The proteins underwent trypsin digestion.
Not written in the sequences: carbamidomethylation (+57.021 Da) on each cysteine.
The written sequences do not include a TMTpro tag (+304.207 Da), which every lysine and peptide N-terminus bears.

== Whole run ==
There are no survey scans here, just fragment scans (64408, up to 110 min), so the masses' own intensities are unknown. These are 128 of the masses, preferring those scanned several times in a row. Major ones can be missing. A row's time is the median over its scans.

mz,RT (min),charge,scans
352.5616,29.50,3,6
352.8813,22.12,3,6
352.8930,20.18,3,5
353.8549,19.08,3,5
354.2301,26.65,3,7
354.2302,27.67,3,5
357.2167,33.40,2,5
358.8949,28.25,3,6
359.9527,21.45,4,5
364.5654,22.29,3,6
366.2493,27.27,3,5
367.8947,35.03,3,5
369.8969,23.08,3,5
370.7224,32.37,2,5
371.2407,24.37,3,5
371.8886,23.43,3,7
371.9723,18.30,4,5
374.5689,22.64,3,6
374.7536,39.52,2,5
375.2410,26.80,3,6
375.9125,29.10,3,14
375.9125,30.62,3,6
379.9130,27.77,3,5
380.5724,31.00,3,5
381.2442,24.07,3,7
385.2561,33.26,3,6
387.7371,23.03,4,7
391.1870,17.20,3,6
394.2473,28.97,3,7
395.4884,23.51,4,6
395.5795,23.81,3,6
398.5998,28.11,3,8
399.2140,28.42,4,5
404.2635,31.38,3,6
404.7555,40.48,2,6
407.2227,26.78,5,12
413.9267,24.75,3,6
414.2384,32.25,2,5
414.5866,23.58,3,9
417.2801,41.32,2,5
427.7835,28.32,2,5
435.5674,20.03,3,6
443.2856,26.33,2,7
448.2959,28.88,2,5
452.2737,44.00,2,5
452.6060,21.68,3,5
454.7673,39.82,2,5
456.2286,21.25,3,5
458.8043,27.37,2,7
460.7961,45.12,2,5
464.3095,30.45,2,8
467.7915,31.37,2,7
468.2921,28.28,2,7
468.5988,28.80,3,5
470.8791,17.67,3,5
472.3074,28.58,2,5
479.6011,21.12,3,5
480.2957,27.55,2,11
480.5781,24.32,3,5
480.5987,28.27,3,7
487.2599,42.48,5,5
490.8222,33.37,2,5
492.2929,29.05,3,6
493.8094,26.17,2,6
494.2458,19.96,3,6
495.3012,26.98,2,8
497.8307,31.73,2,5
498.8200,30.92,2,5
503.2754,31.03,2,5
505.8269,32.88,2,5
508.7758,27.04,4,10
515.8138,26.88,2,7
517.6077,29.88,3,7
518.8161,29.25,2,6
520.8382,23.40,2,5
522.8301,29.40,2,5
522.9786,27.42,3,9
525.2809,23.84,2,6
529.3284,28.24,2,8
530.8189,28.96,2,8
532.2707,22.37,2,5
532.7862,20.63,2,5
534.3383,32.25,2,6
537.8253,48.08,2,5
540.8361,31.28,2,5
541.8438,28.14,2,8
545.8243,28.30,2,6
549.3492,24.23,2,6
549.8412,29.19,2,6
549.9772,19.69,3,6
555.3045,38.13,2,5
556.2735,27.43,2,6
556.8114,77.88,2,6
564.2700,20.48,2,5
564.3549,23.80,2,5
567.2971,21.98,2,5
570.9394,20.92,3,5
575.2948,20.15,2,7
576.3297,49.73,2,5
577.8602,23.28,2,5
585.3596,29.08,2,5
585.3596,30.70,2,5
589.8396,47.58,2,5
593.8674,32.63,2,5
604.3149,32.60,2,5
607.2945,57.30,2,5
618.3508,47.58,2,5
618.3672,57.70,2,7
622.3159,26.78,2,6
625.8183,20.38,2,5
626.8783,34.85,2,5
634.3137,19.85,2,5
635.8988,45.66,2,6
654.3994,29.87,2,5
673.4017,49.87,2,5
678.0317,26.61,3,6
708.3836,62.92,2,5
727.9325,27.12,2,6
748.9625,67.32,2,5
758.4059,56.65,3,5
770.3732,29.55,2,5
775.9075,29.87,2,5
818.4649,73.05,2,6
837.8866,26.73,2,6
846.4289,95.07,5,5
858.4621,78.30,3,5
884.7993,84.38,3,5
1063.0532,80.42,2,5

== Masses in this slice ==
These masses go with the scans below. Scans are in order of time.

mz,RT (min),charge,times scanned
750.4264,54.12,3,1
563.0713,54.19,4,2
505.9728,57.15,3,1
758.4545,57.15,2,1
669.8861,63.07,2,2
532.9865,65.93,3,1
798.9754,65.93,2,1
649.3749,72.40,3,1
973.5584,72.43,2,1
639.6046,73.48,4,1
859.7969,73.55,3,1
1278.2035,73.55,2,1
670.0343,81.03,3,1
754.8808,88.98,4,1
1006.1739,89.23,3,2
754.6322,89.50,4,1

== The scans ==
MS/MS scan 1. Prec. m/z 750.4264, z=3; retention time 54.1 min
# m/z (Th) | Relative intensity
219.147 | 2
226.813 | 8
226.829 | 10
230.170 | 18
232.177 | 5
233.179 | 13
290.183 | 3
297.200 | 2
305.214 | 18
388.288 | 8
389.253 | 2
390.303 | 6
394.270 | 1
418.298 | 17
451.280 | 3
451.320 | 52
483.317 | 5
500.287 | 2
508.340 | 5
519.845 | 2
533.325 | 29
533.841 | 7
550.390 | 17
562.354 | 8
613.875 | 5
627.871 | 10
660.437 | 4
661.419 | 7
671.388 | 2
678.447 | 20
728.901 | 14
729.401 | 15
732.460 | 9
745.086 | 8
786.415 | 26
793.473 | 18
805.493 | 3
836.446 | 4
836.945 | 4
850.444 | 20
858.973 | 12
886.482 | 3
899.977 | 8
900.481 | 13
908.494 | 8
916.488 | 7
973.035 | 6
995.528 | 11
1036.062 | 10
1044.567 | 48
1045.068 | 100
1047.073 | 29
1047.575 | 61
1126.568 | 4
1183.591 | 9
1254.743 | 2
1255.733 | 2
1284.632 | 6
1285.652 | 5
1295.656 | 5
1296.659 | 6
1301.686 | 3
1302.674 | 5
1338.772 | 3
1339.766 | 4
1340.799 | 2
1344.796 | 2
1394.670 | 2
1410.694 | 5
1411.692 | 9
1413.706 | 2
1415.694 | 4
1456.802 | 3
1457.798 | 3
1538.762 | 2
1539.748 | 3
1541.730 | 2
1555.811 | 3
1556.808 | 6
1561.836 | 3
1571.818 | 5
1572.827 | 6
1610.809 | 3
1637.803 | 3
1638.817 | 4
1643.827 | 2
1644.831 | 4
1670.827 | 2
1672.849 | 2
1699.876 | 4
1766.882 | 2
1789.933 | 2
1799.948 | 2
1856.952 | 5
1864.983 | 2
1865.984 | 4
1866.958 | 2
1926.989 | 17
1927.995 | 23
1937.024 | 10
Assignments:
  451.320 y1+
  550.390 y2+
  678.447 y3+
  793.473 y4+
  908.494 y5+
  995.528 y6+
  1126.568 y7+
  1183.591 y8+
  1284.632 y9+
  858.973 y10++
  916.488 y11++
  418.298 b1+
  533.325 b2+
  483.317 b3++
  533.841 b4++
  562.354 b5++
  1254.743 b6+
  627.871 b6++
  671.388 b7++
  1456.802 b8+
  728.901 b8++
  1571.818 b9+
  786.415 b9++
  1699.876 b10+
  850.444 b10++
  899.977 b11++
  660.437 y3-H2O+
  661.419 y3-NH3+
  390.303 a1+
  305.214 intact tag
  729.401 b8++ iso1
  900.481 b11++ iso1
  1457.798 b8+ iso1
  1572.827 b9+ iso1
Top hit: IDKTGMSDDQVK
Estimated probability: 0.99

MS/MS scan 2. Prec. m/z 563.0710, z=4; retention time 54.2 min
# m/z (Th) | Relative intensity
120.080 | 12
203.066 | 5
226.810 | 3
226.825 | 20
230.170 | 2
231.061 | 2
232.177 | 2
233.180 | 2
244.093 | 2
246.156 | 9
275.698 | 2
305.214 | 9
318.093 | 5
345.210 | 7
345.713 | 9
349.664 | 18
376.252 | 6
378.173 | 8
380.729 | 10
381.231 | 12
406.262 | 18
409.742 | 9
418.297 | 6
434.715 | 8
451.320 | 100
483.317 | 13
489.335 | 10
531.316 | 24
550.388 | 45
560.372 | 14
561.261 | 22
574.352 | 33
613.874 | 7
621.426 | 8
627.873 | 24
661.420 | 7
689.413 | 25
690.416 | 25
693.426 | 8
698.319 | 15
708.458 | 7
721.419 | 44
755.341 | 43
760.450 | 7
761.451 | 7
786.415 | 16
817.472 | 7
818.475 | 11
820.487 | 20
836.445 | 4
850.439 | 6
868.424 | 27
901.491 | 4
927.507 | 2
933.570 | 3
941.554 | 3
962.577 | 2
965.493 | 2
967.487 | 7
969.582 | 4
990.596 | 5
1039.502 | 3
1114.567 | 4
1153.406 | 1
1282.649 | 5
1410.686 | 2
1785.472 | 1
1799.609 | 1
The same neutral mass as scan 1, in a different charge state and at about the same time. Recurring here: scan 1's b1+, b3++, b6++, b9++, b10++, y1+ and y2+.
Assignments:
  451.320 y1+
  550.388 y2+
  275.698 y2++
  418.297 b1+
  483.317 b3++
  627.873 b6++
  786.415 b9++
  850.439 b10++
  661.420 y3-NH3+
  318.093 internal-SDD
  305.214 intact tag
Top hit: IDKTGMSDDQVK
Estimated probability: 0.99
Probable second peptide in the scan: TPAFVIGHGEEAR, charge 3, m/z 563.31; its peaks: y2+ 246.156, y5+ 561.261, b3+ 574.352, y6+ 698.319, b4+ 721.419, y7+ 755.341, b5+ 820.487, y8+ 868.424, b6+ 933.570, b7+ 990.596, y10+ 1114.567, y12+ 1282.649

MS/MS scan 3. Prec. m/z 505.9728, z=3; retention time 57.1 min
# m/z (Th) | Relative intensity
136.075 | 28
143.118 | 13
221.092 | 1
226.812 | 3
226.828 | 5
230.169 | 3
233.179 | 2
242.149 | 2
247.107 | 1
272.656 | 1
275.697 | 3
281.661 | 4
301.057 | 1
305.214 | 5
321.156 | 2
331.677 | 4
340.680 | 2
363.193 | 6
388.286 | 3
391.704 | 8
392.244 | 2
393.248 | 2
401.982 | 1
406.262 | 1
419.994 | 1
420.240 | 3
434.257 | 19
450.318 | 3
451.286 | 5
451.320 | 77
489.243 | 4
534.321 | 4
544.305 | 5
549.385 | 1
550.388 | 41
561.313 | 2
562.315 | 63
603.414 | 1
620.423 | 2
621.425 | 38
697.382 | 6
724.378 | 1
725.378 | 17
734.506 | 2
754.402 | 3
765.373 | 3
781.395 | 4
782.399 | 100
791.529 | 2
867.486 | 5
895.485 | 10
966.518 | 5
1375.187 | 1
Assignments:
  451.320 y1+
  550.388 y2+
  275.697 y2++
  621.425 y3+
  734.506 y4+
  791.529 y5+
  434.257 b1+
  562.315 b2+
  725.378 b3+
  782.399 b4+
  895.485 b5+
  966.518 b6+
  603.414 y3-H2O+
  544.305 b2-H2O+
  765.373 b4-NH3+
  406.262 a1+
  534.321 a2+
  697.382 a3+
  754.402 a4+
  867.486 a5+
  221.092 internal-YG
  242.149 internal-GIA
  136.075 immonium Y
  305.214 intact tag
Top hit: EQYGIAVK
Estimated probability: 0.99

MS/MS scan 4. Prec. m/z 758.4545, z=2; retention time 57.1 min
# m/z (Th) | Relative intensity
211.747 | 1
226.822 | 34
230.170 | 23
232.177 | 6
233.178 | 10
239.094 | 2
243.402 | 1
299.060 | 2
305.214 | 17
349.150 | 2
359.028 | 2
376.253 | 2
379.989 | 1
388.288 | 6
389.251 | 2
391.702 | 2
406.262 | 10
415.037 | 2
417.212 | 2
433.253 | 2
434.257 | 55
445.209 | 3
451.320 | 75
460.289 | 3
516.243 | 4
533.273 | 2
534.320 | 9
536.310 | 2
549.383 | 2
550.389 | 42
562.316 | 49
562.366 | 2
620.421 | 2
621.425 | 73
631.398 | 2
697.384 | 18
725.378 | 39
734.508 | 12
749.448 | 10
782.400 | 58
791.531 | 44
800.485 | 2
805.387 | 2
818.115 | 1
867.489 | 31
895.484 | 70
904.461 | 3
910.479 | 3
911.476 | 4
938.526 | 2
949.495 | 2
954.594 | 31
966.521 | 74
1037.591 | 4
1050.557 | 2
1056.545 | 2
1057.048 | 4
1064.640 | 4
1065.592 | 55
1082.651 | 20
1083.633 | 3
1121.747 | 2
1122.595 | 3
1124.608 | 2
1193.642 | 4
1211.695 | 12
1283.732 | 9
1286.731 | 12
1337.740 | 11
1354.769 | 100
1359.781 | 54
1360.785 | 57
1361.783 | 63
The same neutral mass as scan 3, in a different charge state and at about the same time. The peaks in common include that scan's b4+, b5+, b6+, y1+, y2+, y3+, y4+ and y5+.
Assignments:
  451.320 y1+
  550.389 y2+
  621.425 y3+
  734.508 y4+
  791.531 y5+
  954.594 y6+
  1082.651 y7+
  434.257 b1+
  562.316 b2+
  725.378 b3+
  782.400 b4+
  895.484 b5+
  966.521 b6+
  1065.592 b7+
  949.495 b6-NH3+
  406.262 a1+
  534.320 a2+
  697.384 a3+
  867.489 a5+
  938.526 a6+
  1037.591 a7+
  749.448 p-H2O++
  349.150 internal-QYG
  305.214 intact tag
Top hit: EQYGIAVK
Estimated probability: 0.99

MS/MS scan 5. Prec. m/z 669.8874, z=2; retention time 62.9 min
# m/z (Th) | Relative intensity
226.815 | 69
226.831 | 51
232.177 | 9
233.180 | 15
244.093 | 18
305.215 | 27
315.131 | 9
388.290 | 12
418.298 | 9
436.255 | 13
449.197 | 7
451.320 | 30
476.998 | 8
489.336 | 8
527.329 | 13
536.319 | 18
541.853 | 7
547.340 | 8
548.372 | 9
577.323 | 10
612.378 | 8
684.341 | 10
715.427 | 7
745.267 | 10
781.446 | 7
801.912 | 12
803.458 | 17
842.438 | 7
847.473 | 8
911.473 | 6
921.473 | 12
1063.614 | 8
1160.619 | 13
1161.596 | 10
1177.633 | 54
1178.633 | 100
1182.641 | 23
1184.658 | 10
Assignments:
  536.319 y4+
  921.473 y8+
  418.298 b1+
  489.336 b2+
  803.458 b5+
  1063.614 b7+
  305.215 intact tag
Top hit: LAQGEFLTR
Estimated probability: 0.65
Other contenders: other (0.35)

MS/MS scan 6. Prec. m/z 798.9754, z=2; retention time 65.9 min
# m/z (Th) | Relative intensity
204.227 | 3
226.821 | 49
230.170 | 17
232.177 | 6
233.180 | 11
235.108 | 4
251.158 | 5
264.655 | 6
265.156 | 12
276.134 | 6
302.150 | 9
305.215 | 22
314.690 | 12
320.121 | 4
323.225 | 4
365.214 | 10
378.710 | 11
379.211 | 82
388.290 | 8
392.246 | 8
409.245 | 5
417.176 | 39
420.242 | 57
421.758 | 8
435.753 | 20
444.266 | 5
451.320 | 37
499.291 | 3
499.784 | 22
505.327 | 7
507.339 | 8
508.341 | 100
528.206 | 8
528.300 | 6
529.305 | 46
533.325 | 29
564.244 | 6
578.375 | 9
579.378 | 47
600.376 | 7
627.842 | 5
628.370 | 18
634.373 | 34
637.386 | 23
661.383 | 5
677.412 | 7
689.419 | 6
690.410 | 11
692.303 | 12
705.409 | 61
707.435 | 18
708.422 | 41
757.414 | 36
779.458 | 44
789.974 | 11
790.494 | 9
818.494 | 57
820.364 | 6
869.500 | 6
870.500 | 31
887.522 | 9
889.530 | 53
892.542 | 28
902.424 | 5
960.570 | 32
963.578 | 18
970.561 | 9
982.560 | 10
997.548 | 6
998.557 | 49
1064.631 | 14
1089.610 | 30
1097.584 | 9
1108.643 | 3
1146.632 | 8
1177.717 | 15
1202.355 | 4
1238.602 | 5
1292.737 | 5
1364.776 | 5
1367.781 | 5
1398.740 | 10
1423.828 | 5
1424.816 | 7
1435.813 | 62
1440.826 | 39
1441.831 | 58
Assignments:
  451.320 y1+
  508.341 y2+
  637.386 y3+
  708.422 y4+
  779.458 y5+
  892.542 y6+
  963.578 y7+
  1064.631 y8+
  1177.717 y9+
  420.242 b1+
  533.325 b2+
  634.373 b3+
  705.409 b4+
  818.494 b5+
  889.530 b6+
  960.570 b7+
  1089.610 b8+
  1146.632 b9+
  690.410 y4-H2O+
  392.246 a1+
  505.327 a2+
  677.412 a4+
  790.494 a5+
  789.974 p-H2O++
  305.215 intact tag
Top hit: DLTALAAEGK
Estimated probability: 0.99
Probable second peptide in the scan: SHVELQPGFDFQQAGK, charge 3, m/z 799.43; its peaks: b2+ 529.305, y3+ 579.378, b3+ 628.370, y4+ 707.435, b4+ 757.414, b5+ 870.500, y6+ 982.560, b6+ 998.557, y7+ 1097.584, y10+ 1398.740

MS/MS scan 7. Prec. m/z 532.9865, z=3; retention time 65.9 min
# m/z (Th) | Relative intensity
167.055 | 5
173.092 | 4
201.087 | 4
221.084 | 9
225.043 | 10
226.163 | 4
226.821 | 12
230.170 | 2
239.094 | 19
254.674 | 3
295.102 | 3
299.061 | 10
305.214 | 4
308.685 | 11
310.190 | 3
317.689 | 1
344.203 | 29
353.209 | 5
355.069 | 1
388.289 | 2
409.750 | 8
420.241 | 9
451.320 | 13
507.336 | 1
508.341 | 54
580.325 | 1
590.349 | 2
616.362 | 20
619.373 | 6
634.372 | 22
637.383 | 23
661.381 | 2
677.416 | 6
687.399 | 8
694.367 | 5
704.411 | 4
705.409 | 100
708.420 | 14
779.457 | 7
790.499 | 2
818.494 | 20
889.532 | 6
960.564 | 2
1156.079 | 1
Same neutral mass as scan 6, in a different charge state and at about the same time. The peaks in common include scan 6's b5+, b6+, b7+, y1+, y2+, y3+, y4+ and y5+.
Assignments:
  451.320 y1+
  226.163 y1++
  508.341 y2+
  254.674 y2++
  637.383 y3+
  708.420 y4+
  779.457 y5+
  420.241 b1+
  634.372 b3+
  705.409 b4+
  818.494 b5+
  889.532 b6+
  960.564 b7+
  619.373 y3-H2O+
  310.190 y3-H2O++
  616.362 b3-H2O+
  687.399 b4-H2O+
  677.416 a4+
  790.499 a5+
  173.092 internal-TA
  201.087 internal-AE
  305.214 intact tag
Top hit: DLTALAAEGK
Estimated probability: 0.99

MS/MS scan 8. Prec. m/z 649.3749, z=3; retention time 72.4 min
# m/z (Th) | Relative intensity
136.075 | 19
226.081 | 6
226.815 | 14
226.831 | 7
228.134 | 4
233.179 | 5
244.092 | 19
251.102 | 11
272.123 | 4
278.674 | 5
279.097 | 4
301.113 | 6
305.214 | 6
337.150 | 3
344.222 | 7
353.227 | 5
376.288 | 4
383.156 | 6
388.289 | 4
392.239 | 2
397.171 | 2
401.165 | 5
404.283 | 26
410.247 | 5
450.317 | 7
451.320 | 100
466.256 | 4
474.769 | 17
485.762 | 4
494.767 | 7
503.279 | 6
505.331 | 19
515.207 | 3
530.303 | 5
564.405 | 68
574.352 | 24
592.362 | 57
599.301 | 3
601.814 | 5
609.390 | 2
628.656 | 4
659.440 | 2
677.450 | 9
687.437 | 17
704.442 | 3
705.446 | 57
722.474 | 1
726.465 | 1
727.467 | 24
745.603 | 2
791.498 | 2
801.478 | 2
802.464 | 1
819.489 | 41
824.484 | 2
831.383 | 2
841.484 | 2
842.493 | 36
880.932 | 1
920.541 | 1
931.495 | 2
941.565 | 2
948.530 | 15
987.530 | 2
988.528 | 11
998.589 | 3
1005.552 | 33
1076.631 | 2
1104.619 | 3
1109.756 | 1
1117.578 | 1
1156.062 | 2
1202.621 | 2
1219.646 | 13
Assignments:
  451.320 y1+
  564.405 y2+
  727.467 y3+
  842.493 y4+
  941.565 y5+
  998.589 y6+
  404.283 b1+
  505.331 b2+
  592.362 b3+
  705.446 b4+
  819.489 b5+
  948.530 b6+
  1005.552 b7+
  1104.619 b8+
  1219.646 b9+
  824.484 y4-H2O+
  574.352 b3-H2O+
  687.437 b4-H2O+
  801.478 b5-H2O+
  802.464 b5-NH3+
  988.528 b7-NH3+
  1202.621 b9-NH3+
  376.288 a1+
  677.450 a4+
  791.498 a5+
  920.541 a6+
  1076.631 a8+
  226.081 internal-NE-H2O
  228.134 internal-IN
  244.092 internal-NE
  251.102 internal-DY-CO
  272.123 internal-GVD
  279.097 internal-DY
  301.113 internal-NEG
  401.165 internal-EGVD
  136.075 immonium Y
  305.214 intact tag
Top hit: VTSINEGVDYLK
Estimated probability: 0.99

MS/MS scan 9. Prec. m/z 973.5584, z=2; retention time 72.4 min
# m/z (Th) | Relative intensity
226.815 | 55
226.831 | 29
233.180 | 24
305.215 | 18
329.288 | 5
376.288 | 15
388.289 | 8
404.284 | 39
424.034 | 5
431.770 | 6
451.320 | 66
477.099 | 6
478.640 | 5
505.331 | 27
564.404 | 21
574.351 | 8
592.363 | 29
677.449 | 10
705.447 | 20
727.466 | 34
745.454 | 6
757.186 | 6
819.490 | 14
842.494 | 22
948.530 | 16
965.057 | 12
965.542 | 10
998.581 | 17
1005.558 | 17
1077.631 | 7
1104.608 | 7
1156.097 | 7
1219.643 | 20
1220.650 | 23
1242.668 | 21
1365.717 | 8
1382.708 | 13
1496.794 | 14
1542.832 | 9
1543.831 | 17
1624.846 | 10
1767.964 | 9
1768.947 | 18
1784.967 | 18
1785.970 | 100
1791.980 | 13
The same neutral mass as scan 8, in a different charge state and at about the same time. Recurring here: that scan's b6+, b7+, b9+, y1+, y2+, y3+, y4+ and y6+.
Assignments:
  451.320 y1+
  564.404 y2+
  727.466 y3+
  842.494 y4+
  998.581 y6+
  1542.832 y11+
  404.284 b1+
  505.331 b2+
  592.363 b3+
  705.447 b4+
  819.490 b5+
  948.530 b6+
  1005.558 b7+
  1219.643 b9+
  1382.708 b10+
  574.351 b3-H2O+
  376.288 a1+
  677.449 a4+
  305.215 intact tag
  1220.650 b9+ iso1
Top hit: VTSINEGVDYLK
Estimated probability: 0.99

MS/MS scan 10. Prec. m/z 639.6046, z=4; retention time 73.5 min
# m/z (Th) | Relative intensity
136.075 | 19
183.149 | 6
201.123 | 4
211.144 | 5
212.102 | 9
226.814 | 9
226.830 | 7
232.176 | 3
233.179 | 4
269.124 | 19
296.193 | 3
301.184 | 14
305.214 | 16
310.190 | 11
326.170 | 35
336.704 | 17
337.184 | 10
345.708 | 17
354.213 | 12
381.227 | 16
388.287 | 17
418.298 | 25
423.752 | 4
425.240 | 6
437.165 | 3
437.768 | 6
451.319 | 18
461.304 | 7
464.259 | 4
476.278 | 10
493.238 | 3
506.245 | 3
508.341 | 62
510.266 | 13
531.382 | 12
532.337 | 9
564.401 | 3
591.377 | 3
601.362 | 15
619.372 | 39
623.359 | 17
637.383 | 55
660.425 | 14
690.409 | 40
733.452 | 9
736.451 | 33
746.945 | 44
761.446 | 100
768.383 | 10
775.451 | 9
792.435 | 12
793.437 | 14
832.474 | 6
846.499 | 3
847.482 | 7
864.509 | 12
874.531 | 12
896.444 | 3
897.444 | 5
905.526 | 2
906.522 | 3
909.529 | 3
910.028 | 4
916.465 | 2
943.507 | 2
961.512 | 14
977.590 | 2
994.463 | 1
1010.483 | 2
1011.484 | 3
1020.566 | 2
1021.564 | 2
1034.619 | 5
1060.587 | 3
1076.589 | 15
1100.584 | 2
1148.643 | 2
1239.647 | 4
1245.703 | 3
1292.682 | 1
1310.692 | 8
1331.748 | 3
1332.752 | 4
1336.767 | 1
Assignments:
  451.319 y1+
  508.341 y2+
  637.383 y3+
  736.451 y4+
  864.509 y5+
  977.590 y6+
  1034.619 y7+
  1245.703 y9+
  623.359 y9++
  418.298 b1+
  532.337 b2+
  619.372 b3+
  690.409 b4+
  761.446 b5+
  874.531 b6+
  1076.589 b8+
  1239.647 b9+
  1310.692 b10+
  310.190 y3-H2O++
  846.499 y5-H2O+
  847.482 y5-NH3+
  423.752 y5-H2O++
  601.362 b3-H2O+
  1292.682 b10-H2O+
  591.377 a3+
  733.452 a5+
  201.123 internal-IS
  212.102 internal-PN
  269.124 internal-PNG
  437.165 internal-SDYA
  510.266 internal-PNGLQ
  136.075 immonium Y
  305.214 intact tag
Top hit: LNSAAISDYAPNGLQVEGK
Estimated probability: 0.99

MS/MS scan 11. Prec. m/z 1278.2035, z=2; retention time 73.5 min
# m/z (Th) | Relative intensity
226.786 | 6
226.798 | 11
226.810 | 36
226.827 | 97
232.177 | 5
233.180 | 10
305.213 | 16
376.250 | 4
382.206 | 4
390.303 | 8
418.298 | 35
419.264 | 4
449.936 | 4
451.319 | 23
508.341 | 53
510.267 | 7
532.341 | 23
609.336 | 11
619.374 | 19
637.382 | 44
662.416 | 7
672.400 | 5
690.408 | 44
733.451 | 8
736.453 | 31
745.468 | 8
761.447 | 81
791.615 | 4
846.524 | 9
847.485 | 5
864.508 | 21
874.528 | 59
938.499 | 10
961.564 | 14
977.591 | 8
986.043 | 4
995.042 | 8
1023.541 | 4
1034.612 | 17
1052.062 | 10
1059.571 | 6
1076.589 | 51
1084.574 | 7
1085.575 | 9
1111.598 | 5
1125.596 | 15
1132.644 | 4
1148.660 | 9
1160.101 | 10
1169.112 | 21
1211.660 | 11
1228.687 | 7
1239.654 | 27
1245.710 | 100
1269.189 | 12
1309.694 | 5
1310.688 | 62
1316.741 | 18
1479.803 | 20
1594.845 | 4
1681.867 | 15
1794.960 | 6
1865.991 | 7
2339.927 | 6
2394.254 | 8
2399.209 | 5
Same neutral mass as scan 10, in a different charge state and at about the same time. The peaks in common include that scan's y1+, y2+, y3+, y4+, y5+, y6+, y7+ and y9+.
Assignments:
  451.319 y1+
  508.341 y2+
  637.382 y3+
  736.453 y4+
  864.508 y5+
  977.591 y6+
  1034.612 y7+
  1148.660 y8+
  1245.710 y9+
  1316.741 y10+
  1479.803 y11+
  1594.845 y12+
  1681.867 y13+
  1794.960 y14+
  1865.991 y15+
  418.298 b1+
  532.341 b2+
  619.374 b3+
  690.408 b4+
  761.447 b5+
  874.528 b6+
  961.564 b7+
  1076.589 b8+
  1239.654 b9+
  1310.688 b10+
  847.485 y5-NH3+
  1228.687 y9-NH3+
  672.400 b4-H2O+
  1059.571 b8-NH3+
  390.303 a1+
  662.416 a4+
  733.451 a5+
  1211.660 a9+
  1269.189 p-H2O++
  382.206 internal-PNGL
  510.267 internal-PNGLQ
  609.336 internal-PNGLQV
  305.213 intact tag
Top hit: LNSAAISDYAPNGLQVEGK
Estimated probability: 0.99

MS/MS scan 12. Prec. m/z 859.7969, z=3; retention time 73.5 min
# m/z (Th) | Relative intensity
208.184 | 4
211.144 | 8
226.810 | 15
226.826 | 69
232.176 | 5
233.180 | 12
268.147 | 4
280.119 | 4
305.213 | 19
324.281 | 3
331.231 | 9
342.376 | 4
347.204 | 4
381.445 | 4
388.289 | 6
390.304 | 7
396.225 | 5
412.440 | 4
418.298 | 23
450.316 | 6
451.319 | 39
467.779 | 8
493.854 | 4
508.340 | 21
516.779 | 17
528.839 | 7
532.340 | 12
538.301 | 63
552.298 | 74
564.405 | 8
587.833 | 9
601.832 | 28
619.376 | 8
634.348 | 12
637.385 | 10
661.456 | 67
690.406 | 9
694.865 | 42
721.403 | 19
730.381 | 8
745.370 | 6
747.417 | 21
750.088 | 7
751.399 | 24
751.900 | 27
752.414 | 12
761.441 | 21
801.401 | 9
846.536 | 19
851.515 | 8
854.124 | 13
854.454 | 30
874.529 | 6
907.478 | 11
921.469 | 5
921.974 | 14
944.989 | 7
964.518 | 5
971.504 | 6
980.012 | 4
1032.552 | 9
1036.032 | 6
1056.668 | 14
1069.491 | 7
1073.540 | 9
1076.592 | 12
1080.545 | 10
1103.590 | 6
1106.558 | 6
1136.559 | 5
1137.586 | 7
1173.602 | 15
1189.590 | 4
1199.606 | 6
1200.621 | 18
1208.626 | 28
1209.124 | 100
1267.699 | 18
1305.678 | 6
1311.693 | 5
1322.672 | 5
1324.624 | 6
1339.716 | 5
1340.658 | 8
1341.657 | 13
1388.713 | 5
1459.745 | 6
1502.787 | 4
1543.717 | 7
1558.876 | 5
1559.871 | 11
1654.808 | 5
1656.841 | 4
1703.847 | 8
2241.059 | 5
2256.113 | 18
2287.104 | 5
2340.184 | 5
Compared with scan 11, this peptide measures about 21.98 Da heavier. The peaks in common include that scan's b2+, b3+, b4+, b5+, b6+, b8+, y1+ and y2+. Moved by the same mass: scan 11's y9+ to 1267.699, y13+ to 1703.847.
Assignments:
  451.319 y1+
  508.340 y2+
  1267.699 y9+
  634.348 y9++
  751.399 y11++
  1703.847 y13+
  980.012 y16++
  1080.545 y18++
  418.298 b1+
  532.340 b2+
  619.376 b3+
  690.406 b4+
  761.441 b5+
  874.529 b6+
  1076.592 b8+
  971.504 y16-NH3++
  390.304 a1+
  846.536 a6+
  854.124 p-NH3+++
  305.213 intact tag
  751.900 y11++ iso1
  854.454 p-NH3+++ iso1
Top hit: LNSAAISDYAPNGLQVEGK with a sodium ion in place of a proton (+21.982 Da) (unlocalised)
Estimated probability: 0.90

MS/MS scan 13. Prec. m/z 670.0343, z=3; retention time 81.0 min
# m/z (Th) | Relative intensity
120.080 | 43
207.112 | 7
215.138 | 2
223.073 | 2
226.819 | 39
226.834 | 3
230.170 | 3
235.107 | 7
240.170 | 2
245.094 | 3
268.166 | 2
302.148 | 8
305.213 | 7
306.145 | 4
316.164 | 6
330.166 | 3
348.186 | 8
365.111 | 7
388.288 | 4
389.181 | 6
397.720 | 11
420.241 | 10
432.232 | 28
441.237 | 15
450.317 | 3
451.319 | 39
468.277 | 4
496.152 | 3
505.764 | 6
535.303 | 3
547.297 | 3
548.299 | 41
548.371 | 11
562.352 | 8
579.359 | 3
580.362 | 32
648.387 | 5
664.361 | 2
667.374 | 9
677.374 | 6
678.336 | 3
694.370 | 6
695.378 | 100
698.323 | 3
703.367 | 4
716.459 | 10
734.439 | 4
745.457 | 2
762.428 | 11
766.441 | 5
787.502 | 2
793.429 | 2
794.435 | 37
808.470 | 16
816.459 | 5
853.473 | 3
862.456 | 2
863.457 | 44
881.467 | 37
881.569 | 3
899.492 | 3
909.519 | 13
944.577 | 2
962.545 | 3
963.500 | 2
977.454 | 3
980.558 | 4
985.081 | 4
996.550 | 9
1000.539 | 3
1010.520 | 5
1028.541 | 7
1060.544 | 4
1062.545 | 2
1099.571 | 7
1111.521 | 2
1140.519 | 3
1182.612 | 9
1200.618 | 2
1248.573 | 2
Assignments:
  451.319 y1+
  580.362 y2+
  808.470 y4+
  909.519 y5+
  980.558 y6+
  420.241 b1+
  548.299 b2+
  794.435 b4+
  881.467 b5+
  1028.541 b6+
  1099.571 b7+
  1200.618 b8+
  562.352 y2-H2O+
  677.374 y3-H2O+
  962.545 y6-H2O+
  678.336 b3-NH3+
  863.457 b5-H2O+
  1010.520 b6-H2O+
  1182.612 b8-H2O+
  667.374 a3+
  766.441 a4+
  853.473 a5+
  1000.539 a6+
  664.361 p-NH3+++
  207.112 internal-SF-CO
  215.138 internal-TL
  235.107 internal-SF
  306.145 internal-SFA
  330.166 internal-TLD
  120.080 immonium F
  305.213 intact tag
Top hit: DQFVSFATLDEK
Estimated probability: 0.99

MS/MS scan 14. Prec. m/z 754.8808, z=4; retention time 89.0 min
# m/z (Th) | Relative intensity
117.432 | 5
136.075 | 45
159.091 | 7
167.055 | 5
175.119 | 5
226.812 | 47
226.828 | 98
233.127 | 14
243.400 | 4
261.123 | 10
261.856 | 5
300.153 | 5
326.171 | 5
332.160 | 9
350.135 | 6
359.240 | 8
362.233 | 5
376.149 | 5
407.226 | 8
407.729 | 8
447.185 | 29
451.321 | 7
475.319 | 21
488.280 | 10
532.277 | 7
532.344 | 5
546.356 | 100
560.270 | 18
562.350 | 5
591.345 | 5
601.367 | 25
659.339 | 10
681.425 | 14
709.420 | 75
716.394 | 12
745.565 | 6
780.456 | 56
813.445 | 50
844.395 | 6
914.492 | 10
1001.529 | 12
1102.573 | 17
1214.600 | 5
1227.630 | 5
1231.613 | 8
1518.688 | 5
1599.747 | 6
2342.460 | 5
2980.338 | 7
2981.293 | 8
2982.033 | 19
Assignments:
  175.119 y1+
  359.240 y3+
  488.280 y4+
  601.367 y5+
  716.394 y6+
  813.445 y7+
  407.226 y7++
  914.492 y8+
  1001.529 y9+
  1102.573 y10+
  1231.613 y11+
  362.233 b1+
  475.319 b2+
  546.356 b3+
  709.420 b4+
  780.456 b5+
  681.425 a4+
  233.127 internal-PY-CO
  261.123 internal-PY
  300.153 internal-ADL
  326.171 internal-PDL
  332.160 internal-YAP
  350.135 internal-YAD
  447.185 internal-PYAD
  560.270 internal-PYADL
  659.339 internal-PYADLV
  136.075 immonium Y
  159.091 immonium W
  407.729 y7++ iso1
Top hit: GLAYAPYADLVWCETSTPDLELAR via the M+1 peak
Estimated probability: 0.99

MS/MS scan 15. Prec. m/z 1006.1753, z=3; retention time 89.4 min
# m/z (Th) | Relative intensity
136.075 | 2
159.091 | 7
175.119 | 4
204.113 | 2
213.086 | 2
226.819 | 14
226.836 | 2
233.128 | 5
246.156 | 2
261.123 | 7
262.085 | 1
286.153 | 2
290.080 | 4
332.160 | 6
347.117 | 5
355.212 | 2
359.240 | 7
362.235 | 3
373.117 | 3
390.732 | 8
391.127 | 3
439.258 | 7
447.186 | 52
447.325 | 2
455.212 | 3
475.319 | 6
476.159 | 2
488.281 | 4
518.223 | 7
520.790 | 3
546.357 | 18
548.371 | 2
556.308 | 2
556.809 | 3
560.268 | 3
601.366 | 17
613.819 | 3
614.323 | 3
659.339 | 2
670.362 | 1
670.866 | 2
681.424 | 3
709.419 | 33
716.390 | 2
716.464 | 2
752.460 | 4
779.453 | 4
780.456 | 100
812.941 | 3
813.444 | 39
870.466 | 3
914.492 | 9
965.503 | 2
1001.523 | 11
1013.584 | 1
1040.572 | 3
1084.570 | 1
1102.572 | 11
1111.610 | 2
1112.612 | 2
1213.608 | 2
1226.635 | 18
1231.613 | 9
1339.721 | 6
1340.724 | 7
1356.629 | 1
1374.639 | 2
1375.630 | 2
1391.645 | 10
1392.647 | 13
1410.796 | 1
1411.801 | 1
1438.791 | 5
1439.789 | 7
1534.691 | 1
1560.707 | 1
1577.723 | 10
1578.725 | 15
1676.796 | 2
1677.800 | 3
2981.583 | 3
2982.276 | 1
Assignments:
  175.119 y1+
  246.156 y2+
  359.240 y3+
  488.281 y4+
  601.366 y5+
  716.390 y6+
  813.444 y7+
  914.492 y8+
  1001.523 y9+
  1102.572 y10+
  1231.613 y11+
  1391.645 y12+
  1577.723 y13+
  1676.796 y14+
  362.235 b1+
  475.319 b2+
  546.357 b3+
  709.419 b4+
  780.456 b5+
  1040.572 b7+
  1111.610 b8+
  1226.635 b9+
  1339.721 b10+
  1438.791 b11+
  1084.570 y10-H2O+
  1213.608 y11-H2O+
  1560.707 y13-NH3+
  447.325 a2+
  681.424 a4+
  752.460 a5+
  1410.796 a11+
  213.086 internal-PD
  233.128 internal-PY-CO
  261.123 internal-PY
  262.085 internal-CE-CO
  286.153 internal-VW
  290.080 internal-CE
  332.160 internal-YAP
  347.117 internal-WC
  373.117 internal-CET-H2O
  391.127 internal-CET
  447.186 internal-PYAD
  455.212 internal-PDLE
  476.159 internal-WCE
  560.268 internal-PYADL
  659.339 internal-PYADLV
  136.075 immonium Y
  159.091 immonium W
  1112.612 b8+ iso1
  1340.724 b10+ iso1
  1392.647 y12+ iso1
  1411.801 a11+ iso1
  1439.789 b11+ iso1
  1578.725 y13+ iso1
  1677.800 y14+ iso1
Top hit: GLAYAPYADLVWCETSTPDLELAR via the M+1 peak
Estimated probability: 0.99

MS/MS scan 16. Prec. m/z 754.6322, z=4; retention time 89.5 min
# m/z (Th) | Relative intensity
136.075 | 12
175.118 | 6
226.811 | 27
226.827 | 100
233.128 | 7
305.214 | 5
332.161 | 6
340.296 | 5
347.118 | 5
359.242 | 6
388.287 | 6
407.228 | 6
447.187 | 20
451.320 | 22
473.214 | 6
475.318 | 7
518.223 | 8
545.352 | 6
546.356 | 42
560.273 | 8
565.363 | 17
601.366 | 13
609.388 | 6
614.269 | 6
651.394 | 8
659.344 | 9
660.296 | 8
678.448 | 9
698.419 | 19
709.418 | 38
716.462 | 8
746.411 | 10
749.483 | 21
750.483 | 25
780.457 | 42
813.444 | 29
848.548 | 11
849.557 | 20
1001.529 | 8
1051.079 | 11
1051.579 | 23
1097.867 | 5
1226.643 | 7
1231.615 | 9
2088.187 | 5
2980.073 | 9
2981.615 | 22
Assignments:
  175.118 y1+
  359.242 y3+
  601.366 y5+
  813.444 y7+
  407.228 y7++
  1001.529 y9+
  1231.615 y11+
  475.318 b2+
  546.356 b3+
  709.418 b4+
  780.457 b5+
  1226.643 b9+
  332.161 internal-YAP
  447.187 internal-PYAD
  560.273 internal-PYADL
  659.344 internal-PYADLV
  136.075 immonium Y
  305.214 intact tag
Top hit: GLAYAPYADLVWCETSTPDLELAR
Estimated probability: 0.90

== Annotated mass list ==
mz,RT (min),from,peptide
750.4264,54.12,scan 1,IDKTGMSDDQVK
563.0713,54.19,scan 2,IDKTGMSDDQVK
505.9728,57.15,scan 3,EQYGIAVK
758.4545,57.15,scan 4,EQYGIAVK
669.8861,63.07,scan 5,LAQGEFLTR (uncertain)
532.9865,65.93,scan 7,DLTALAAEGK
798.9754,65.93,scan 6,DLTALAAEGK
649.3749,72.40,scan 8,VTSINEGVDYLK
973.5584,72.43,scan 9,VTSINEGVDYLK
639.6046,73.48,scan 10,LNSAAISDYAPNGLQVEGK
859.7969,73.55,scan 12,LNSAAISDYAPNGLQVEGK with a sodium ion in place of a proton (+21.982 Da); the site is not settled
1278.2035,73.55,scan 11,LNSAAISDYAPNGLQVEGK
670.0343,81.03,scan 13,DQFVSFATLDEK
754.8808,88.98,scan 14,GLAYAPYADLVWCETSTPDLELAR via the M+1 peak
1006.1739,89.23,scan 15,GLAYAPYADLVWCETSTPDLELAR via the M+1 peak
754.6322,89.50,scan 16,GLAYAPYADLVWCETSTPDLELAR